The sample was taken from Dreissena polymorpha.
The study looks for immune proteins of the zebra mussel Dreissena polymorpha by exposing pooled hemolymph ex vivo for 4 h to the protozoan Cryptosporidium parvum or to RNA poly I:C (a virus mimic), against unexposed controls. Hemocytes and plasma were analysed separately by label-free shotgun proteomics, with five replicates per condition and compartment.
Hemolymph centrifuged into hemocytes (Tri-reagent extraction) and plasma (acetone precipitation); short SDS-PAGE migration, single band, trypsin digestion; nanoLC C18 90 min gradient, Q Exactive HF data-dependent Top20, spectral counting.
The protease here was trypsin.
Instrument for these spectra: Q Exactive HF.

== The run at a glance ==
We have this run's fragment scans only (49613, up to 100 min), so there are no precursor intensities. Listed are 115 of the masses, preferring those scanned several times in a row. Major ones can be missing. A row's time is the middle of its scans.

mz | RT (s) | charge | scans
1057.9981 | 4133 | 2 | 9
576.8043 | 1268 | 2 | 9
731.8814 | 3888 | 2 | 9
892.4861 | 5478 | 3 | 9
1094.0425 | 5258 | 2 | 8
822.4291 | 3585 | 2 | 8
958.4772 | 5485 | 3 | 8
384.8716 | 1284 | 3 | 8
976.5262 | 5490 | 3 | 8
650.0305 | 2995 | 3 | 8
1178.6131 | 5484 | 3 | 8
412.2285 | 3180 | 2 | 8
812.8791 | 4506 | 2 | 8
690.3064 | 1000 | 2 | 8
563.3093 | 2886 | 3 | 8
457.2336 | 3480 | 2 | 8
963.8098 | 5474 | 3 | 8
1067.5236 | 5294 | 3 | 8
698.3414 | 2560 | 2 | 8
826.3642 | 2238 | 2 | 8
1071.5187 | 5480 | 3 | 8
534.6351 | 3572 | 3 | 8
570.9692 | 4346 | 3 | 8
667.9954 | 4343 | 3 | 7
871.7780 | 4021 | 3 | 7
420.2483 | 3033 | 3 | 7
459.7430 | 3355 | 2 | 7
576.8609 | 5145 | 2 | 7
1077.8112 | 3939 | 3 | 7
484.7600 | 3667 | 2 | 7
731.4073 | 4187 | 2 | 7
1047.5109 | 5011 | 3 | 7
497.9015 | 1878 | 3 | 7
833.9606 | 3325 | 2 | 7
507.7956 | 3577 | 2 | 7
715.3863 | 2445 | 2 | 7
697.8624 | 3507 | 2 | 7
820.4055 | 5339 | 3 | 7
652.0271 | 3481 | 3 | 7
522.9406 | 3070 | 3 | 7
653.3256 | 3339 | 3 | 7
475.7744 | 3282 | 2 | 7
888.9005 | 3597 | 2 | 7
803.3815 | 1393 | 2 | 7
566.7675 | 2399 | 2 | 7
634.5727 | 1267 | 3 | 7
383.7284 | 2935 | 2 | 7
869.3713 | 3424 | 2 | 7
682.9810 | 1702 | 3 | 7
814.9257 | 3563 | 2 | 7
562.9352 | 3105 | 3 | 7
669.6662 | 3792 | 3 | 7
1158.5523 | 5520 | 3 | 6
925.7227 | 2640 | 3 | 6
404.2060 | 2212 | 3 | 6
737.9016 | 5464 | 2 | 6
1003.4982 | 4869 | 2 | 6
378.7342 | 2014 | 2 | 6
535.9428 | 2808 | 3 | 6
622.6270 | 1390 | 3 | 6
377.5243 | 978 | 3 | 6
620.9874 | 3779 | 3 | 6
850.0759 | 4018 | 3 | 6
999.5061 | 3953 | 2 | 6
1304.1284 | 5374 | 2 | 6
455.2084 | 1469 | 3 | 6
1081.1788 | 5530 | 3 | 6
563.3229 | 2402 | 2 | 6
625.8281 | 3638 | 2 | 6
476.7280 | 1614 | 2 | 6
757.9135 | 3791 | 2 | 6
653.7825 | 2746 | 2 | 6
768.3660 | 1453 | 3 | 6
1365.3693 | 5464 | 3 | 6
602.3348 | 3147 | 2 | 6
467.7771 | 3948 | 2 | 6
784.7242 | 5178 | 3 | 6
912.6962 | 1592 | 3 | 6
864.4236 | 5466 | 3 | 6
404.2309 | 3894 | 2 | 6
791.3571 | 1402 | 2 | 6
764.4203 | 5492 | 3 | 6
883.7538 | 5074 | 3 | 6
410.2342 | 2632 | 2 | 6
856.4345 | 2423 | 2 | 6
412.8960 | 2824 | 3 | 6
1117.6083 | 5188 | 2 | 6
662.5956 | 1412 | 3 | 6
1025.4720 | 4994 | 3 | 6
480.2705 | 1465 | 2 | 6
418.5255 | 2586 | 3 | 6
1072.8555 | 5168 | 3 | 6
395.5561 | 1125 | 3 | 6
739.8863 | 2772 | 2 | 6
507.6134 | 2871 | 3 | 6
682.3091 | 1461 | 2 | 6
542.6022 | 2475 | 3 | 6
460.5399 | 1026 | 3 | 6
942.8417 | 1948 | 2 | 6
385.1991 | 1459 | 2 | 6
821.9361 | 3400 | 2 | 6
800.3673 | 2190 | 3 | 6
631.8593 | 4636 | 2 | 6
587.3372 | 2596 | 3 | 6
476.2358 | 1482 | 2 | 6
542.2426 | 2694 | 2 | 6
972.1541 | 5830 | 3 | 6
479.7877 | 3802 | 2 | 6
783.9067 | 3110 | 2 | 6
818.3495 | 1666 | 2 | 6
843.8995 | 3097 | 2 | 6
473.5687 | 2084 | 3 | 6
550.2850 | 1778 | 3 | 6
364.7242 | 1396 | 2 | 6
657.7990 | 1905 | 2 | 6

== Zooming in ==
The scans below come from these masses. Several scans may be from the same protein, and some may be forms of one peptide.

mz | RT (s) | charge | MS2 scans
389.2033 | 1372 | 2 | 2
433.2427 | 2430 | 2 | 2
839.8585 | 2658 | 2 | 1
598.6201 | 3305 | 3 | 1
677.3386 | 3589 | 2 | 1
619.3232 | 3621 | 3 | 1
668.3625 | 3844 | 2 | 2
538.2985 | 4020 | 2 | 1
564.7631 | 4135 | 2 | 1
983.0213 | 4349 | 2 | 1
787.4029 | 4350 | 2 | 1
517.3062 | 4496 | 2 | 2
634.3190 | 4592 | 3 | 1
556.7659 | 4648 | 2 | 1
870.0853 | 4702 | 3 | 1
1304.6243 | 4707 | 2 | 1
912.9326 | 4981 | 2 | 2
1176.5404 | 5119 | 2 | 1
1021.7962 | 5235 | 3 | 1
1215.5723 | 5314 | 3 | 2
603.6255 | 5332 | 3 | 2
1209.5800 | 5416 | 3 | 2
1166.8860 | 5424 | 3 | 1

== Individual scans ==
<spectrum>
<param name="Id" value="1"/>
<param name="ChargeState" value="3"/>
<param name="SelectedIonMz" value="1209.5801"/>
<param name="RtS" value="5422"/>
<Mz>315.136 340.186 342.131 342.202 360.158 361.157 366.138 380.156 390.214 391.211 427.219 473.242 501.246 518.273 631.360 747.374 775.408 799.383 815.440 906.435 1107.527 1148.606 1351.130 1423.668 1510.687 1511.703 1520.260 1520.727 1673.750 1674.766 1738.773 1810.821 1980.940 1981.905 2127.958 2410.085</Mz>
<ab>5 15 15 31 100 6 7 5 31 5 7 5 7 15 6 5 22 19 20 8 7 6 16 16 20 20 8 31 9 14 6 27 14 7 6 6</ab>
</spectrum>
Peak identities: y3 +WGK 390.214, y4 +Q 518.273, y5 +L 631.360, y7 +GS 775.408, y8 +M 906.435, y10 +SN 1107.527, y13 +STQ 1423.668, y14 +S 1510.687, y15 +Y 1673.750, y16 +H 1810.821, y18 +GI 1980.940, y19 +F 2127.958, b3 +DML 360.158, b4 +L 473.242, y4-NH3 501.246, y28-NH3 2+ 1511.703, int(PEL) 340.186, int(DPE) 342.131, int(LLD) 342.202, int(PELS) 427.219, y15 iso1 1674.766
Hits:
- DMLLDPELSSAVDIFGIHYSSTQSNMGSLQWGK (prob. 0.90)

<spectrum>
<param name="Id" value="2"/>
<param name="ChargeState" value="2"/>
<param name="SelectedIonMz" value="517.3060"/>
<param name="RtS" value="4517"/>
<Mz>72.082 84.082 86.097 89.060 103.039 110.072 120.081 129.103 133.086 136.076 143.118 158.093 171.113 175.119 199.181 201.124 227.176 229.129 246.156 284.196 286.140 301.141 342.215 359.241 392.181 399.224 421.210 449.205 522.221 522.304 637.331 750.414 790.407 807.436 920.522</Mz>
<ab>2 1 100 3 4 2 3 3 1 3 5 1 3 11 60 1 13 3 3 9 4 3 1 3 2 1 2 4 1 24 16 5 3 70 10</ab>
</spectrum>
Peak identities: y1 +R 175.119, y2 +A 246.156, y3 +I 359.241, y4 +Y 522.304, y5 +D 637.331, y6 +L 750.414, y7 +G 807.436, y8 +L 920.522, b2 +LL 227.176, b3 +G 284.196, y1-NH3 158.093, y2-NH3 229.129, y3-NH3 342.215, y7-NH3 790.407, a2 199.181, int(LG-CO) 143.118, int(LG) 171.113, int(GLD) 286.140, int(LDY) 392.181, int(LGLD) 399.224, int(GLDY) 449.205, immonium L/I 86.097, immonium Y 136.076
Hits:
- LLGLDYIAR (prob. 0.99)

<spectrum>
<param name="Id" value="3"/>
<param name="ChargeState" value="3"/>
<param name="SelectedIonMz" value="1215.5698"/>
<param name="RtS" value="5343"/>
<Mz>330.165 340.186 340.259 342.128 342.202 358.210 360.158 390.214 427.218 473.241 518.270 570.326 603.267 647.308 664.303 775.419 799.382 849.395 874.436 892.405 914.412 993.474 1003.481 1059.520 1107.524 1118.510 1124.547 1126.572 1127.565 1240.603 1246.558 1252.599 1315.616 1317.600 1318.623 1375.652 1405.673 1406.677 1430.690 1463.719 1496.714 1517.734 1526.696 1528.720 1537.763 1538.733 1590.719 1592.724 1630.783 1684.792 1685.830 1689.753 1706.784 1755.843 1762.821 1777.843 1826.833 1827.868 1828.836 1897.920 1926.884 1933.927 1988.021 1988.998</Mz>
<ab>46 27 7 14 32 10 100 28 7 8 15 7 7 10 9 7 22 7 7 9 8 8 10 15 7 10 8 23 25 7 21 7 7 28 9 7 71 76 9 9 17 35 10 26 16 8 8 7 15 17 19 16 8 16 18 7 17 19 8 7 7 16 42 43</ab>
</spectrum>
Peak identities: y3 +WGK 390.214, y4 +Q 518.270, y7 +GSL 775.419, y16 2+ 914.412, y24 2+ 1315.616, y28 2+ 1528.720, b3 +DML 360.158, b4 +L 473.241, y26-H2O 2+ 1406.677, y28-CH4SO 2+ 1496.714, y32-H2O 2+ 1755.843, b16-H2O 1685.830, int(ELS) 330.165, int(PEL) 340.186, int(DPE) 342.128, int(LLD) 342.202, int(PELS) 427.218
Hits:
- DMLLDPELSSAVDIFGIHYSSTQSN[Deamidated]M[Oxidation]GSLQWGK at M+1 (prob. 0.60)
- DMLLDPELSSAVDIFGIHYSSTQ[Deamidated]SNM[Oxidation]GSLQWGK at M+1 (prob. 0.20)
- DMLLDPELSSAVDIFGIHYSSTQSNM[Oxidation]GSLQWGK at M+2 (prob. 0.10)

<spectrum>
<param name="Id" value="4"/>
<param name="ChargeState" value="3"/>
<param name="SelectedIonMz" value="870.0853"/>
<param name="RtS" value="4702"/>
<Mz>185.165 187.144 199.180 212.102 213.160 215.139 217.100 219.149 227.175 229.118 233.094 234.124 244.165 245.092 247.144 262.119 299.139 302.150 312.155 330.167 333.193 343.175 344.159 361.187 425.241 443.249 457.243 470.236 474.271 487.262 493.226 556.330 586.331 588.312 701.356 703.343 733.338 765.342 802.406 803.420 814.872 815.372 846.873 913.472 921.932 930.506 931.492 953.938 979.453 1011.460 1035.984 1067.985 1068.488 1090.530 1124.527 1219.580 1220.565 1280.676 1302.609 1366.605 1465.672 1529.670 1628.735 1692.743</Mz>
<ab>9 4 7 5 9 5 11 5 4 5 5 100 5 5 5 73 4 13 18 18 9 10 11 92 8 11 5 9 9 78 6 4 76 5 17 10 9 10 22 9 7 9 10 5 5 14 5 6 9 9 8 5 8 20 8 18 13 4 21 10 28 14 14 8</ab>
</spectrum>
Peak identities: y4 487.262, y5 +V 586.331, y6 +D 701.356, y7 +T 802.406, y8 +K 930.506, y9 +C[Carbamidomethyl] 1090.530, y10 +E 1219.580, y11 +M[Oxidation] 1366.605, y12 +Y 1529.670, y12 2+ 765.342, y13 +Y 1692.743, y13 2+ 846.873, y15 2+ +TL 953.938, y16 2+ +D 1011.460, y17 2+ +L 1067.985, y18 2+ +L 1124.527, b2 +NF 262.119, b3 +V 361.187, b4 +L 474.271, b7 +LDT 803.420, y4-NH3 470.236, y8-NH3 913.472, y11-CH4SO 1302.609, y12-CH4SO 1465.672, y12-CH4SO 2+ 733.338, y13-CH4SO 1628.735, y13-CH4SO 2+ 814.872, y15-CH4SO 2+ 921.932, y16-CH4SO 2+ 979.453, b2-NH3 245.092, b3-H2O 343.175, b3-NH3 344.159, b4-NH3 457.243, a2 234.124, a3 333.193, int(VL-CO) 185.165, int(TL-CO) 187.144, int(LL-CO) 199.180, int(PN) 212.102, int(VL) 213.160, int(TL) 215.139, int(FV-CO) 219.149, int(LL) 227.175, int(LD) 229.118, int(FV) 247.144, int(DVP) 312.155, int(LDT) 330.167, int(LLDT) 443.249, int(DTLY) 493.226, y13-CH4SO 2+ iso1 815.372, y17 2+ iso1 1068.488
Hits:
- NFVLLDTLYYM[Oxidation]EC[Carbamidomethyl]KTDVPNTR (prob. 0.99)

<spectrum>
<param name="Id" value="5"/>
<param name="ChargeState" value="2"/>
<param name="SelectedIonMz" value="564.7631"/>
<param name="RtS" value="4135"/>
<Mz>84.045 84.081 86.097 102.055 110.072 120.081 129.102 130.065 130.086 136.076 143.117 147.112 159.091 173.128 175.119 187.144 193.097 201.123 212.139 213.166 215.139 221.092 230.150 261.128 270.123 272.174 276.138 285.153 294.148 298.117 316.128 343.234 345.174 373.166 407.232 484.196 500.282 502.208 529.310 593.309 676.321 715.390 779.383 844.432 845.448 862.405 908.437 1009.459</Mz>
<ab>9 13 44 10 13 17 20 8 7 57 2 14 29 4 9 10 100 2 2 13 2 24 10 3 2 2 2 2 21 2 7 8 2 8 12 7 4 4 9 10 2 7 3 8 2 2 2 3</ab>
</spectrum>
Peak identities: y1 +K 147.112, y2 +M[Oxidation] 294.148, y3 +I 407.232, y4 +W 593.309, y5 +W 779.383, y6 +E 908.437, b2 +GY 221.092, y1-H2O 129.102, y1-NH3 130.086, y2-CH4SO 230.150, y2-H2O 276.138, y3-CH4SO 343.234, y4-CH4SO 529.310, y5-CH4SO 715.390, y6-CH4SO 844.432, a2 193.097, int(IM[Oxidation]) 261.128, int(EW-H2O) 298.117, int(EW) 316.128, int(WW) 373.166, int(EWW-H2O) 484.196, int(EWW) 502.208, immonium E-H2O 84.045, immonium K-NH3 84.081, immonium L/I 86.097, immonium E 102.055, immonium Y 136.076, immonium W 159.091
Hits:
- GYEWWIM[Oxidation]K (prob. 0.99)

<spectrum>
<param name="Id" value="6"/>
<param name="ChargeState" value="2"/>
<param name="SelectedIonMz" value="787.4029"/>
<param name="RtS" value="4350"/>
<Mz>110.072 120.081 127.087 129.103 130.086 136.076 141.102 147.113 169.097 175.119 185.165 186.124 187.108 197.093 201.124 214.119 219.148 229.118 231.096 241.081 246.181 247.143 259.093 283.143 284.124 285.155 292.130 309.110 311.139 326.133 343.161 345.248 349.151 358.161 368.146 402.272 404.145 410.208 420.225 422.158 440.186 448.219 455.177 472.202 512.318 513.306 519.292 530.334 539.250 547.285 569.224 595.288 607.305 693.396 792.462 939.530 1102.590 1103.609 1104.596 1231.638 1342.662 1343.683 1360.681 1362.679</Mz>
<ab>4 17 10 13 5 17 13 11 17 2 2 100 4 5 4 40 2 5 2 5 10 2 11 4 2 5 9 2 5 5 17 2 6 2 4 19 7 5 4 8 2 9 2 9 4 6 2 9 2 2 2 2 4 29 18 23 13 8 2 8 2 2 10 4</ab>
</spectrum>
Peak identities: y1 +K 147.113, y2 +V 246.181, y3 +V 345.248, y4 +G 402.272, y5 +Q 530.334, y6 +Y 693.396, y7 +V 792.462, y8 +F 939.530, y9 +Y 1102.590, y10 +E 1231.638, y11 +E 1360.681, b2 +NV 214.119, b3 +E 343.161, b4 +E 472.202, y1-H2O 129.103, y1-NH3 130.086, y5-NH3 513.306, y11-H2O 1342.662, b2-NH3 197.093, b3-NH3 326.133, b4-NH3 455.177, a2 186.124, int(VE-CO) 201.124, int(FV-CO) 219.148, int(VE) 229.118, int(EE-CO) 231.096, int(EE-H2O) 241.081, int(FV) 247.143, int(EE) 259.093, int(YF-CO) 283.143, int(QGV) 285.155, int(YQ) 292.130, int(YF) 311.139, int(YQG) 349.151, int(VEE) 358.161, int(EEY-H2O) 404.145, int(YFV) 410.208, int(EEY) 422.158, int(VYQG) 448.219, int(EYFV) 539.250, int(EEYF) 569.224, immonium F 120.081, immonium Y 136.076
Hits:
- NVEEYFVYQGVVK (prob. 0.90)

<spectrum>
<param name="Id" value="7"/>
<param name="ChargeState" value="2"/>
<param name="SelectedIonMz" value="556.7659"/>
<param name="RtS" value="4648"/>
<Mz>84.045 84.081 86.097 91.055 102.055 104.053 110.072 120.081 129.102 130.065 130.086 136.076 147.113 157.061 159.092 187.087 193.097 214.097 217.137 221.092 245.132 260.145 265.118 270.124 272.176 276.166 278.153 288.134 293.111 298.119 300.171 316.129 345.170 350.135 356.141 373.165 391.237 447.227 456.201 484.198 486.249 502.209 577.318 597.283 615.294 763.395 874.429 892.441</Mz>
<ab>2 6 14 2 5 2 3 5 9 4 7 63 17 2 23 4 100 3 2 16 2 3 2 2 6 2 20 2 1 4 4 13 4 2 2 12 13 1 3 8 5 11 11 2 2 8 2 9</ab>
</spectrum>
Compared with scan 5, the neutral mass is about 15.99 Da lighter. The peaks in common include that scan's b2 and y1. Moved by the same mass: that scan's y2 to 278.153, y3 to 391.237, y4 to 577.318, y5 to 763.395, y6 to 892.441.
Peak identities: y1 +K 147.113, y2 +M 278.153, y3 +I 391.237, y4 +W 577.318, y5 +W 763.395, y6 +E 892.441, b2 +GY 221.092, b3 +E 350.135, y1-H2O 129.102, y1-NH3 130.086, y2-H2O 260.145, y6-H2O 874.429, a2 193.097, int(IM-CO) 217.137, int(IM) 245.132, int(YE-CO) 265.118, int(WI-CO) 272.176, int(EW-CO) 288.134, int(YE) 293.111, int(EW-H2O) 298.119, int(WI) 300.171, int(EW) 316.129, int(WW-CO) 345.170, int(WW) 373.165, int(EWW-H2O) 484.198, int(WWI) 486.249, int(EWW) 502.209, int(EWWI) 615.294, immonium E-H2O 84.045, immonium K-NH3 84.081, immonium L/I 86.097, immonium E 102.055, immonium M 104.053, immonium Y 136.076, immonium W 159.092
Hits:
- GYEWWIMK (prob. 0.99)

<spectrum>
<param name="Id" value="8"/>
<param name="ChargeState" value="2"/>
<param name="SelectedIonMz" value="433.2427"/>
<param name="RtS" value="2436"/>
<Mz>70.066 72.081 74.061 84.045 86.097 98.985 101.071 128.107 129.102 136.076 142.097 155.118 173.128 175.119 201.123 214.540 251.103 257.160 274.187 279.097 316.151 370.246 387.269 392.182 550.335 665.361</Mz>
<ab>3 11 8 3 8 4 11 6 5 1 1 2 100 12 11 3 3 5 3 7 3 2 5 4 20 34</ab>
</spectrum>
Peak identities: y1 +R 175.119, y2 +V 274.187, y3 +I 387.269, y4 +Y 550.335, y5 +D 665.361, b2 +TV 201.123, b3 +D 316.151, y2-NH3 257.160, y3-NH3 370.246, a1 74.061, a2 173.128, int(DY-CO) 251.103, int(DY) 279.097, int(DYI) 392.182, immonium V 72.081, immonium L/I 86.097, immonium Y 136.076
Hits:
- TVDYIVR (prob. 0.99)

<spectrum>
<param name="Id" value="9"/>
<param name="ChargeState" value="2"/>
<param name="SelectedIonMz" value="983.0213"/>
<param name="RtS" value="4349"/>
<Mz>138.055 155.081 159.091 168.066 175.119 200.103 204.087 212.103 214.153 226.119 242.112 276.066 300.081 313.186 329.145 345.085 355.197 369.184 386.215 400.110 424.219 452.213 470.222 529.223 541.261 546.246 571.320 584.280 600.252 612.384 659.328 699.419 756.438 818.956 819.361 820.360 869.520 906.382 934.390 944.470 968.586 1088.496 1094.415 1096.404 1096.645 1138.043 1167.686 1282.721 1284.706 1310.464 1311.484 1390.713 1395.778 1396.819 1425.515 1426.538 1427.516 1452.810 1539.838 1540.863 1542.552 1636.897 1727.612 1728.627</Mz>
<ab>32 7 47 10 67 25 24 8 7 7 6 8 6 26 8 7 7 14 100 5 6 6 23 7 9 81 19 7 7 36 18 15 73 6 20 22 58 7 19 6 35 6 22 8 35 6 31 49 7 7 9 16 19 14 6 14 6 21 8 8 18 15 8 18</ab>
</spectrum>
Peak identities: y1 +R 175.119, y5 612.384, y6 +S 699.419, y7 +G 756.438, y8 +L 869.520, y9 +V 968.586, y10 +Q 1096.645, y11 +A 1167.686, y12 +D 1282.721, y13 +L 1395.778, y14 +G 1452.810, y15 +S 1539.838, y16 +P 1636.897, y16 2+ 818.956, b3 +VDN 329.145, int(PSG) 242.112, int(PSGL) 355.197, int(PSGLD) 470.222, int(PSGLDA) 541.261
Hits:
- VDNPSGLDAQVLGSPQLVR (prob. 0.99)

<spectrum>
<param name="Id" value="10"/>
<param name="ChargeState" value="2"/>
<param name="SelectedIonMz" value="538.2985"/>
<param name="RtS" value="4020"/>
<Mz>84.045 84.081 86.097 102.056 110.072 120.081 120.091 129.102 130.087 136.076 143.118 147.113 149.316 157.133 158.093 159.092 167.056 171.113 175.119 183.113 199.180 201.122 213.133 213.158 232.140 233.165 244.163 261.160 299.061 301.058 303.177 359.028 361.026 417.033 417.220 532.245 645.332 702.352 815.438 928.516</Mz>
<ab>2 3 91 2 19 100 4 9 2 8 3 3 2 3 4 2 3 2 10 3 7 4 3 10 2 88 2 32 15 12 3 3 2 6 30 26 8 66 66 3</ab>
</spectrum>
Peak identities: y1 +R 175.119, y2 +G 232.140, y3 +A 303.177, y4 +N 417.220, y5 +D 532.245, y6 +I 645.332, y7 +G 702.352, y8 +L 815.438, y9 +L 928.516, b2 +FL 261.160, y1-NH3 158.093, a2 233.165, int(LG-CO) 143.118, int(LG) 171.113, immonium L/I 86.097, immonium F 120.081
Hits:
- FLLGIDNAGR (prob. 0.99)

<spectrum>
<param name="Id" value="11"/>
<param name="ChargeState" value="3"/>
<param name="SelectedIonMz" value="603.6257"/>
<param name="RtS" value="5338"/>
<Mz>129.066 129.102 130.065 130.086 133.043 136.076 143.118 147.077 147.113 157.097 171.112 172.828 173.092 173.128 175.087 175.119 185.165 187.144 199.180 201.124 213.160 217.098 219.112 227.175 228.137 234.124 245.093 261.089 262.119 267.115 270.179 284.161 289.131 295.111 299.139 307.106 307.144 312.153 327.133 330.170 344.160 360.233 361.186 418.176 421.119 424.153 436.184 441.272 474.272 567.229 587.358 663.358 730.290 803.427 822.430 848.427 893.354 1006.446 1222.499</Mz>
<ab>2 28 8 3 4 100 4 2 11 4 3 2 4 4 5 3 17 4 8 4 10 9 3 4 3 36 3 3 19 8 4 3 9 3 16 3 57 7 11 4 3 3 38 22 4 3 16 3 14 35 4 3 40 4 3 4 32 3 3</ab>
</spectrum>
Against scan 4, this peptide measures about 799.38 Da lighter. Recurring here: scan 4's b2, b3, b4 and b7. Shifted by that mass: that scan's y11 to 567.229 (y4 here), y12 to 730.290 (y5 here), y13 to 893.354 (y6 here).
Peak identities: y1 +K 147.113, y2 +C[Carbamidomethyl] 307.144, y3 +E 436.184, y4 +M 567.229, y5 +Y 730.290, y6 +Y 893.354, y7 +L 1006.446, y9 +DT 1222.499, b2 +NF 262.119, b3 +V 361.186, b4 +L 474.272, b5 +L 587.358, b7 +DT 803.427, y1-H2O 129.102, y1-NH3 130.086, y2-H2O 289.131, y3-H2O 418.176, b2-NH3 245.093, b3-NH3 344.160, a2 234.124, int(VL-CO) 185.165, int(LL-CO) 199.180, int(VL) 213.160, int(LL) 227.175, int(ME) 261.089, int(YM-CO) 267.115, int(YM) 295.111, int(YY-CO) 299.139, int(YY) 327.133, int(MEC[Carbamidomethyl]) 421.119, int(YME) 424.153, int(VLLD) 441.272, immonium C(cam) 133.043, immonium Y 136.076
Hits:
- NFVLLDTLYYMEC[Carbamidomethyl]K (prob. 0.99)

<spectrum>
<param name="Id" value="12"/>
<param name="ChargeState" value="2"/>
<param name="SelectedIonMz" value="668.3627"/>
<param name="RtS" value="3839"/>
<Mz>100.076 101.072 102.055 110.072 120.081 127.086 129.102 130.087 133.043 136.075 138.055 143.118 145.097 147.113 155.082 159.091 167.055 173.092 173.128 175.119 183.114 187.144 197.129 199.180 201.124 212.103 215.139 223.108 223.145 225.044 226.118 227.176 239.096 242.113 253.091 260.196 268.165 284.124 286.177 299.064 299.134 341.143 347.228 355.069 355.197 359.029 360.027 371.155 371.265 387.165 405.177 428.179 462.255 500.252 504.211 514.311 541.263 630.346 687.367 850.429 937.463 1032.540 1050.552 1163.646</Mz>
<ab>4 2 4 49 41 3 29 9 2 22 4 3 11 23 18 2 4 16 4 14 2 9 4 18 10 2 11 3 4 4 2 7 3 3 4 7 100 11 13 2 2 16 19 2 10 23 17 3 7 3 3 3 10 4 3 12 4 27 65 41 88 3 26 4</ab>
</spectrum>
Peak identities: y1 +K 147.113, y2 +L 260.196, y3 +S 347.228, y4 +D 462.255, y6 +PA 630.346, y7 +G 687.367, y8 +Y 850.429, y9 +S 937.463, y10 +L 1050.552, b2 +AT 173.092, b3 +L 286.177, y1-H2O 129.102, y1-NH3 130.087, y10-H2O 1032.540, b2-H2O 155.082, b3-H2O 268.165, a2 145.097, int(LS-CO) 173.128, int(LS-H2O) 183.114, int(TL-CO) 187.144, int(TL-H2O) 197.129, int(LL-CO) 199.180, int(LS) 201.124, int(TL) 215.139, int(GPA) 226.118, int(LL) 227.176, int(PAD) 284.124, int(GPAD) 341.143, int(PADS) 371.155, int(SYGP) 405.177, immonium Y 136.075
Hits:
- ATLLSYGPADSLK (prob. 0.99)

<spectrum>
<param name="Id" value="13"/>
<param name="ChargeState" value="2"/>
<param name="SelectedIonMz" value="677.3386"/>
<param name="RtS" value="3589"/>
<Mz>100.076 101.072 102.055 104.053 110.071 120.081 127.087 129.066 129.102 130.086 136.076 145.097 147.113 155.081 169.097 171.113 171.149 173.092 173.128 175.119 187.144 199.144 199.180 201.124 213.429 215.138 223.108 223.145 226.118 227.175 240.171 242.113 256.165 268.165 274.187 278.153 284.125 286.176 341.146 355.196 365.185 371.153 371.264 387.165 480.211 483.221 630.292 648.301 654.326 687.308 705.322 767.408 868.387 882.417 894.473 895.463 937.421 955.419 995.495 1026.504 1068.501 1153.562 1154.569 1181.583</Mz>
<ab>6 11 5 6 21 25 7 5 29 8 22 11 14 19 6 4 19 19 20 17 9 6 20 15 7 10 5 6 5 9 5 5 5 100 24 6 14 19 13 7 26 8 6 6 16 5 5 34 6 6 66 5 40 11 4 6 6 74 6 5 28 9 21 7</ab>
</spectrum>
Peak identities: y1 +K 147.113, y2 +M 278.153, y3 +S 365.185, y4 +D 480.211, y6 +PA 648.301, y7 +G 705.322, y8 +Y 868.387, y9 +S 955.419, y10 +L 1068.501, y11 +L 1181.583, b2 +AT 173.092, b3 +L 286.176, y1-H2O 129.102, y1-NH3 130.086, y6-H2O 630.292, y7-H2O 687.308, b2-H2O 155.081, b3-H2O 268.165, a2 145.097, int(PA) 169.097, int(LS-CO) 173.128, int(TL-CO) 187.144, int(LL-CO) 199.180, int(LS) 201.124, int(TL) 215.138, int(GPA) 226.118, int(LL) 227.175, int(PAD) 284.125, int(GPAD) 341.146, int(PADS) 371.153, immonium M 104.053, immonium Y 136.076
Hits:
- ATLLSYGPADSMK (prob. 0.99)

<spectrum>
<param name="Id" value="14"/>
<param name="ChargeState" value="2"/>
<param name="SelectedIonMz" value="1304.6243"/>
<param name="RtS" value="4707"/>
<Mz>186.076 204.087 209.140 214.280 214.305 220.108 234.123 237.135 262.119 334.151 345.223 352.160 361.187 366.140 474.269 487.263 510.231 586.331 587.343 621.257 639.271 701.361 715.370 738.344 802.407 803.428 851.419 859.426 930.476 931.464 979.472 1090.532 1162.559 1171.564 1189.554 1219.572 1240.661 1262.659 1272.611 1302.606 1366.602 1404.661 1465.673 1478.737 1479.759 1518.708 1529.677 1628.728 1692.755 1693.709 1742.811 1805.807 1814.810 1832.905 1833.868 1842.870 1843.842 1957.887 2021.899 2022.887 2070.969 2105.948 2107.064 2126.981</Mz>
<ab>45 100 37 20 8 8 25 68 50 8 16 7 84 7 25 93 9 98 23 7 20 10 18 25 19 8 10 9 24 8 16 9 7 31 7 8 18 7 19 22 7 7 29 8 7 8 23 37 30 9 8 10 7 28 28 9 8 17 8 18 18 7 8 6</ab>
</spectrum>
Same neutral mass as scan 4, at another charge and at about the same time. Recurring here: scan 4's y5, y6, y7, y9, y10, y11, y12 and y13.
Peak identities: y4 487.263, y5 +V 586.331, y6 +D 701.361, y7 +T 802.407, y9 +C[Carbamidomethyl]K 1090.532, y10 +E 1219.572, y11 +M[Oxidation] 1366.602, y12 +Y 1529.677, y13 +Y 1692.755, y14 +L 1805.807, y16 +DT 2021.899, b2 +NF 262.119, b3 +V 361.187, b4 +L 474.269, b7 +LDT 803.428, b12 1518.708, y11-CH4SO 1302.606, y12-CH4SO 1465.673, y13-CH4SO 1628.728, y15-CH4SO 1842.870, y16-CH4SO 1957.887, y17-CH4SO 2070.969, a2 234.123, y16 iso1 2022.887
Hits:
- NFVLLDTLYYM[Oxidation]EC[Carbamidomethyl]KTDVPNTR (prob. 0.99)

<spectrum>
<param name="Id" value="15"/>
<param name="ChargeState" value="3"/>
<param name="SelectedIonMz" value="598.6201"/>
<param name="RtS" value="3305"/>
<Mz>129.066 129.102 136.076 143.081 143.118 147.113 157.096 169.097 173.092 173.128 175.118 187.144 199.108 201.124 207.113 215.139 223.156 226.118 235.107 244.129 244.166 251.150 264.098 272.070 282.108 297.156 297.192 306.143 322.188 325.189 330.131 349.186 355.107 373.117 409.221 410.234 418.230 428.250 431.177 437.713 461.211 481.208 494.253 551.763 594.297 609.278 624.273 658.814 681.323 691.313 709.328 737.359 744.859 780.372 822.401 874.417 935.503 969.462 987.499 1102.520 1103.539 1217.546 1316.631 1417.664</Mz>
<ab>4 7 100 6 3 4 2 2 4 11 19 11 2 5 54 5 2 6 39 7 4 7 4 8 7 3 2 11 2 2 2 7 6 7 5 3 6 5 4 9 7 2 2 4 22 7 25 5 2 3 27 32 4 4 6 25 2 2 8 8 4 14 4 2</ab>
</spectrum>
Peak identities: y1 +R 175.118, y4 +NGD 461.211, y5 +Y 624.273, y6 +L 737.359, y7 +H 874.417, y7 2+ 437.713, y8 +L 987.499, y8 2+ 494.253, y9 +D 1102.520, y9 2+ 551.763, y10 +D 1217.546, y10 2+ 609.278, y11 +V 1316.631, y11 2+ 658.814, y12 +T 1417.664, y12 2+ 709.328, y13 2+ +A 744.859, y14 2+ +A 780.372, b2 +YA 235.107, b3 +A 306.143, a2 207.113, int(AA) 143.081, int(AT) 173.092, int(TV-CO) 173.128, int(TV) 201.124, int(LH-CO) 223.156, int(AAT-H2O) 226.118, int(AAT) 244.129, int(LH) 251.150, int(VDD) 330.131, int(TVDD) 431.177, immonium Y 136.076
Hits:
- YAAATVDDLHLYNGDR (prob. 0.99)

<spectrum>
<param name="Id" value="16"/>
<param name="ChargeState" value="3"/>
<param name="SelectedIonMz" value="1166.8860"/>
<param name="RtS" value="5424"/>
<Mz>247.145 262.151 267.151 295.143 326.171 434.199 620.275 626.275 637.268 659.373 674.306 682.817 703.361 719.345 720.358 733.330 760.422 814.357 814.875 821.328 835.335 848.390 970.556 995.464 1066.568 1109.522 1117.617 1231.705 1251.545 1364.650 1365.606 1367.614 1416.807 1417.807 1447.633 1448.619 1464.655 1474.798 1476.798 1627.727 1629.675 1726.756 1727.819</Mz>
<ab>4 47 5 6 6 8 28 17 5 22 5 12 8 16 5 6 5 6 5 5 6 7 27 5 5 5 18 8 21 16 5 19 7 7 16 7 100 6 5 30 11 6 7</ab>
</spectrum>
Peak identities: y2 +SR 262.151, y4 +GD 434.199, y5 +W 620.275, y6 +V 719.345, y7 +E 848.390, y8 +F 995.464, y9 +N 1109.522, y12 +SNG 1367.614, y13 +P 1464.655, y14 +Y 1627.727, y14 2+ 814.357, y15 +V 1726.756, b13 1251.545, b14 +L 1364.650, y13-NH3 1447.633, b8-H2O 835.335, int(FV) 247.145, int(FF-CO) 267.151, int(FF) 295.143
Hits:
- INSGGC[Carbamidomethyl]YTVGGQGLLFFVYPSNGNFEVWGDSR at M+1 (prob. 0.90)

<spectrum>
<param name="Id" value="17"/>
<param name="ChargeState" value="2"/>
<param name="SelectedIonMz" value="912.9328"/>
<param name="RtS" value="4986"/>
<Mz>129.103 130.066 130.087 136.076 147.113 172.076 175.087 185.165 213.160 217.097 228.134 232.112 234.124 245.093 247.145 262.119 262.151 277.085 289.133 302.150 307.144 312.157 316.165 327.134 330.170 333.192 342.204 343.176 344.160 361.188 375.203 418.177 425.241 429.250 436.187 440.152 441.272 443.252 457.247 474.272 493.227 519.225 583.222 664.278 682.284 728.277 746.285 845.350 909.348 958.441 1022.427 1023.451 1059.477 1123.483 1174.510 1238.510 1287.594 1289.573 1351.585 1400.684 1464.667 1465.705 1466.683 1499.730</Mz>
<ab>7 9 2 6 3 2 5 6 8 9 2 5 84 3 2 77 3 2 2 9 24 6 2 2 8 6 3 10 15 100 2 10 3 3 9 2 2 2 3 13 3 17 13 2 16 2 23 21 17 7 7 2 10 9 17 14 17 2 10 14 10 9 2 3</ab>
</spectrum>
Relative to scan 11, this peptide measures about 16.00 Da heavier. The peaks in common include scan 11's b2, b3, b4, y1, y2 and y3. Shifted by that mass: that scan's y4 to 583.222, y5 to 746.285, y6 to 909.348, y7 to 1022.427, y9 to 1238.510.
Peak identities: y1 +K 147.113, y2 +C[Carbamidomethyl] 307.144, y3 +E 436.187, y4 +M[Oxidation] 583.222, y5 +Y 746.285, y6 +Y 909.348, y7 +L 1022.427, y8 +T 1123.483, y9 +D 1238.510, y10 +L 1351.585, y11 +L 1464.667, b2 +NF 262.119, b3 +V 361.188, b4 +L 474.272, y1-H2O 129.103, y1-NH3 130.087, y2-H2O 289.133, y3-H2O 418.177, y4-CH4SO 519.225, y5-CH4SO 682.284, y5-H2O 728.277, y6-CH4SO 845.350, y7-CH4SO 958.441, y8-CH4SO 1059.477, y9-CH4SO 1174.510, y10-CH4SO 1287.594, y11-CH4SO 1400.684, b2-NH3 245.093, b3-H2O 343.176, b3-NH3 344.160, b4-NH3 457.247, a2 234.124, a3 333.192, int(VL-CO) 185.165, int(VL) 213.160, int(FV) 247.145, int(M[Oxidation]E) 277.085, int(YY) 327.134, int(LLD) 342.204, int(YM[Oxidation]E) 440.152, int(VLLD) 441.272, int(LLDT) 443.252, int(DTLY) 493.227, immonium Y 136.076
Hits:
- NFVLLDTLYYM[Oxidation]EC[Carbamidomethyl]K (prob. 0.99)

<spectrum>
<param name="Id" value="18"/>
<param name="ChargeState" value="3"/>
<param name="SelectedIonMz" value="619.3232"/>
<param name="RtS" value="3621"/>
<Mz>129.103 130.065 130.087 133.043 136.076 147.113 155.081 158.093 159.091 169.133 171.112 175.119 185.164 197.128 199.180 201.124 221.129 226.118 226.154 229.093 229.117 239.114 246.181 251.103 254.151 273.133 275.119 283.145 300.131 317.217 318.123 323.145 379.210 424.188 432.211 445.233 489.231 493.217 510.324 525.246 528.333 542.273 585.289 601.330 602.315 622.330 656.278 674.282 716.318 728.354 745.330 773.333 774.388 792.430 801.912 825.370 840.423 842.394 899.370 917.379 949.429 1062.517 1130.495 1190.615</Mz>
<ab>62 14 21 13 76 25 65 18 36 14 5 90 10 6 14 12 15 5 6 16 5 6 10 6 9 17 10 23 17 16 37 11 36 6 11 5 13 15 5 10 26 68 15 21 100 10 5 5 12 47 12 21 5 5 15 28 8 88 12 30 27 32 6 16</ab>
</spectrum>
Peak identities: y1 +K 147.113, y2 +V 246.181, y3 +A 317.217, y8 949.429, y9 +I 1062.517, y10 +K 1190.615, y14 2+ 801.912, b2 +GP 155.081, b3 +V 254.151, y1-H2O 129.103, y1-NH3 130.087, a3 226.154, immonium C(cam) 133.043
Hits:
- GPVNNALKIDC[Carbamidomethyl]DLEAVK (prob. 0.99)
Apparently also in the isolation window: GQHTSYADGVNWYGFR/3 at m/z 619.95, with y1 175.119, b3 323.145, y3 379.210, y4 542.273, y5 728.354, b7 745.330, y6 842.394, b9 917.379

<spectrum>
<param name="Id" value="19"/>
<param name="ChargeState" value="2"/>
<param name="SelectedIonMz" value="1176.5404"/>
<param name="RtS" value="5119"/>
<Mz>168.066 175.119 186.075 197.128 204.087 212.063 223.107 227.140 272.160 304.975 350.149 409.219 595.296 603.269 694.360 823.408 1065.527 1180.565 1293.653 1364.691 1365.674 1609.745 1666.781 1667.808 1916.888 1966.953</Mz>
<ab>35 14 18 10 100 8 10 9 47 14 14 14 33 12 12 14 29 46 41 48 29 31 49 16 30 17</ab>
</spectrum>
Peak identities: y1 +R 175.119, y3 +YA 409.219, y4 +W 595.296, y5 +V 694.360, y6 +E 823.408, y8 +EL 1065.527, y9 +D 1180.565, y10 +I 1293.653, y11 +A 1364.691, y13 +NM 1609.745, y14 +G 1666.781, y16 +SY 1916.888, int(WY) 350.149
Hits:
- GQSYSYGNMAIDELEVWYAR (prob. 0.90)

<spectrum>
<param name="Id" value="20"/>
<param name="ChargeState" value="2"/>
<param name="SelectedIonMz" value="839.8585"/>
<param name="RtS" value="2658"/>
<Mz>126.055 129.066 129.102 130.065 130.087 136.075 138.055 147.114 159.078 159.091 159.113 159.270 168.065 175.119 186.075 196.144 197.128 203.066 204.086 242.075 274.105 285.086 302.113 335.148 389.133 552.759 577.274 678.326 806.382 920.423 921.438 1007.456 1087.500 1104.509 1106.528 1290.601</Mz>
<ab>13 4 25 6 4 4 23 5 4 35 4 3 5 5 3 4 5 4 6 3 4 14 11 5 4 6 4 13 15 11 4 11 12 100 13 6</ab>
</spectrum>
Peak identities: y1 +R 175.119, y2 +C[Carbamidomethyl] 335.148, y4 +EL 577.274, y5 +T 678.326, y7 +GA 806.382, y8 +N 920.423, y9 +S 1007.456, y10 +P 1104.509, y10 2+ 552.759, b2 +WD 302.113, int(GA) 129.066, int(DS) 203.066, int(SGE) 274.105, int(DSGE) 389.133, immonium W 159.091
Hits:
- WDSGEPSNGATELC[Carbamidomethyl]R (prob. 0.99)

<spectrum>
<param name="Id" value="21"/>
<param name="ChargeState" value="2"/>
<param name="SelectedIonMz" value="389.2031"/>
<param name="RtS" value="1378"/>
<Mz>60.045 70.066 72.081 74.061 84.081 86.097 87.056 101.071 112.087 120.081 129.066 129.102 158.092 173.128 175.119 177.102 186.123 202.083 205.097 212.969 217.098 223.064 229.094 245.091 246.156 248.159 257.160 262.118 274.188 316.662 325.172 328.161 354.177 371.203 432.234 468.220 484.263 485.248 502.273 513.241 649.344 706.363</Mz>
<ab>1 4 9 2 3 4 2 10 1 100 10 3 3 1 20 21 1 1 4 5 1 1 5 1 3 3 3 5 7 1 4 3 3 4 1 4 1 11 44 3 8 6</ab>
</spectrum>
Peak identities: y1 +R 175.119, y2 +V 274.188, y4 +NN 502.273, y5 +F 649.344, y5 2+ 325.172, y6 +G 706.363, b2 +AG 129.066, y1-NH3 158.092, y2-NH3 257.160, y3-NH3 371.203, y4-H2O 484.263, y4-NH3 485.248, y5-NH3 2+ 316.662, a2 101.071, int(GF-CO) 177.102, int(GF) 205.097, int(NN) 229.094, int(FN) 262.118, int(NNV) 328.161, immonium V 72.081, immonium N 87.056, immonium R-NH3 112.087, immonium F 120.081
Hits:
- AGFNNVR (prob. 0.99)

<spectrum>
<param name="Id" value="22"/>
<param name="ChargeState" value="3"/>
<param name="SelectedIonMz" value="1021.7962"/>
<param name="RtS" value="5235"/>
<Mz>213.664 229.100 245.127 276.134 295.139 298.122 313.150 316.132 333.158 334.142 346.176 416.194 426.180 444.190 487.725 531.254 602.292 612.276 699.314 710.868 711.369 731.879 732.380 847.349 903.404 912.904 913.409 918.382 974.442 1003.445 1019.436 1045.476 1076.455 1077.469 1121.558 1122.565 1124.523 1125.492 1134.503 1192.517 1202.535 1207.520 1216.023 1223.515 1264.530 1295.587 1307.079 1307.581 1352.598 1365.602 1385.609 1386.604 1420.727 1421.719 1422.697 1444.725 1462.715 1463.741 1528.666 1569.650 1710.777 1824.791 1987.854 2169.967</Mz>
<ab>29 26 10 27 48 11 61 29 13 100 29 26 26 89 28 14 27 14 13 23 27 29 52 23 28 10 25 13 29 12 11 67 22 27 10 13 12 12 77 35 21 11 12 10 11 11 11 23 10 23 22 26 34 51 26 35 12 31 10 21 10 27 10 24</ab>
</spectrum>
Peak identities: y3 +MPS 334.142, b2 +MP 229.100, b3 +S 316.132, b4 +Q 444.190, b6 +PA 612.276, b7 +S 699.314, b9 +GF 903.404, b10 +A 974.442, b11 +A 1045.476, b21 2+ 1003.445, b23 2+ +FD 1134.503, b24 2+ +Y 1216.023, b27 2+ +ISV 1365.602, b3-H2O 298.122, b4-H2O 426.180, b21-H2O 1987.854, b23-H2O 2+ 1125.492, b24-NH3 2+ 1207.520, b26-H2O 2+ 1307.079, b26-NH3 2+ 1307.581, a4 416.194, int(GFA) 276.134, int(PSQ-H2O) 295.139, int(PSQ) 313.150, int(PASGFA) 531.254
Hits:
- MPSQPASGFAAFGTAGFGHADFDYISVMPS (prob. 0.90)

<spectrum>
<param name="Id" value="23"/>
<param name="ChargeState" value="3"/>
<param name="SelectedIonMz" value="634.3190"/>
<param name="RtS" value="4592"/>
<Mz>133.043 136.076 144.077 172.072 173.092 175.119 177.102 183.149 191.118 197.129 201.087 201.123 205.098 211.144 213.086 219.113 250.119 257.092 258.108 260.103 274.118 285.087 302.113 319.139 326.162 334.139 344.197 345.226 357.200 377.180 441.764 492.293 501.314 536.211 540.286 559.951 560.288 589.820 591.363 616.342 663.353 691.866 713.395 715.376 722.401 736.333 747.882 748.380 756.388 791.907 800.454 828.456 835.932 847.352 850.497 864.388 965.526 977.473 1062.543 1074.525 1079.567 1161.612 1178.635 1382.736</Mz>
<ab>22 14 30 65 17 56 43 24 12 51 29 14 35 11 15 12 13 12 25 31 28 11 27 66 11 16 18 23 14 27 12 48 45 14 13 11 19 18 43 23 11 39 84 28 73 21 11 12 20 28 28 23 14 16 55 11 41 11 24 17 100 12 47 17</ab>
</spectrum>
Peak identities: y1 +R 175.119, y3 +GL 345.226, y4 +F 492.293, y5 +V 591.363, y6 +M 722.401, y7 +K 850.497, y8 +D 965.526, y9 +N 1079.567, y9 2+ 540.286, y10 +V 1178.635, y10 2+ 589.820, y11 2+ +F 663.353, y12 +G 1382.736, y12 2+ 691.866, y13 2+ +E 756.388, y14 2+ +A 791.907, b2 +NG 172.072, b3 +F 319.139, y9-NH3 1062.543, y10-NH3 1161.612, b3-NH3 302.113, a2 144.077, int(AE-CO) 173.092, int(GF-CO) 177.102, int(FA-CO) 191.118, int(AE) 201.087, int(GF) 205.098, int(FA) 219.113, int(AEG) 258.108, int(EGF) 334.139
Hits:
- NGFAEGFVNDKMVFGLR (prob. 0.99)

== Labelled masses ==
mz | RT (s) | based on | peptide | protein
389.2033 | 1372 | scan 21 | AGFNNVR | galactosylceramidase (A0A9D4IUG5)
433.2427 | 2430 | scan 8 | TVDYIVR | galactosylceramidase (A0A9D4IUG5)
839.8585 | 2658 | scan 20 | WDSGEPSNGATELC[Carbamidomethyl]R | C-type lectin domain-containing protein (A0A9D4G1U8)
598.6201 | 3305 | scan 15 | YAAATVDDLHLYNGDR | Uncharacterized protein (A0A9D4DQ24)
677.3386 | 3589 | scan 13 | ATLLSYGPADSMK | galactosylceramidase (A0A9D4IUG5)
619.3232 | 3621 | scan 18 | GPVNNALKIDC[Carbamidomethyl]DLEAVK | Uncharacterized protein (A0A9D4DQ24)
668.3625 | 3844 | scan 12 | ATLLSYGPADSLK | a variant or close relative of galactosylceramidase (A0A9D4IUG5)
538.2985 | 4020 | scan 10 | FLLGIDNAGR | Uncharacterized protein (A0A9D4DQ24)
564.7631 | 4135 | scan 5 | GYEWWIM[Oxidation]K | galactosylceramidase (A0A9D4IUG5)
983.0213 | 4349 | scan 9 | VDNPSGLDAQVLGSPQLVR | Uncharacterized protein (A0A9D4DQ24)
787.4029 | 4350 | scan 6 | NVEEYFVYQGVVK | galactosylceramidase (A0A9D4IUG5)
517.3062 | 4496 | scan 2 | LLGLDYIAR | Uncharacterized protein (A0A9D4DQ24)
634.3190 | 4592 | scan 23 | NGFAEGFVNDKMVFGLR | galactosylceramidase (A0A9D4IUG5)
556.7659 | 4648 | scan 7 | GYEWWIMK | galactosylceramidase (A0A9D4IUG5)
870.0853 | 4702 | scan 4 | NFVLLDTLYYM[Oxidation]EC[Carbamidomethyl]KTDVPNTR | Sushi domain-containing protein (A0A9D4R5W0)
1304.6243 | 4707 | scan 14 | NFVLLDTLYYM[Oxidation]EC[Carbamidomethyl]KTDVPNTR | Sushi domain-containing protein (A0A9D4R5W0)
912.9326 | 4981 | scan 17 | NFVLLDTLYYM[Oxidation]EC[Carbamidomethyl]K | Sushi domain-containing protein (A0A9D4R5W0)
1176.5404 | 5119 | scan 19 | GQSYSYGNMAIDELEVWYAR | Uncharacterized protein (A0A9D4DQ24)
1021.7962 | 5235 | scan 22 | MPSQPASGFAAFGTAGFGHADFDYISVMPS | galactosylceramidase (A0A9D4IUG5)
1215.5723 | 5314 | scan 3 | DMLLDPELSSAVDIFGIHYSSTQSN[Deamidated]M[Oxidation]GSLQWGK at M+1 (uncertain) | galactosylceramidase (A0A9D4IUG5)
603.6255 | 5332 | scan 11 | NFVLLDTLYYMEC[Carbamidomethyl]K | Sushi domain-containing protein (A0A9D4R5W0)
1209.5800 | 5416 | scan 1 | DMLLDPELSSAVDIFGIHYSSTQSNMGSLQWGK | galactosylceramidase (A0A9D4IUG5)
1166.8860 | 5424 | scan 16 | INSGGC[Carbamidomethyl]YTVGGQGLLFFVYPSNGNFEVWGDSR at M+1 | a variant or close relative of galactosylceramidase (A0A9D4IUG5)

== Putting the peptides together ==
- Scans 1, 3, 5, 6, 7, 8, 12, 13, 16, 21, 22 and 23: 10 peptides of galactosylceramidase (DPMN_165280, A0A9D4IUG5) or of its close relatives.
- Scans 2, 9, 10, 15, 18 and 19: 6 peptides of Uncharacterized protein (DPMN_186670, A0A9D4DQ24). These scans cover residues 25-60, 425-440, 443-451, 625-634 and 848-867 of its 1428 residues.
- Scans 4, 11, 14 and 17: 2 peptides of Sushi domain-containing protein (DPMN_097607, A0A9D4R5W0). These scans cover residues 132-152 of its 335 residues.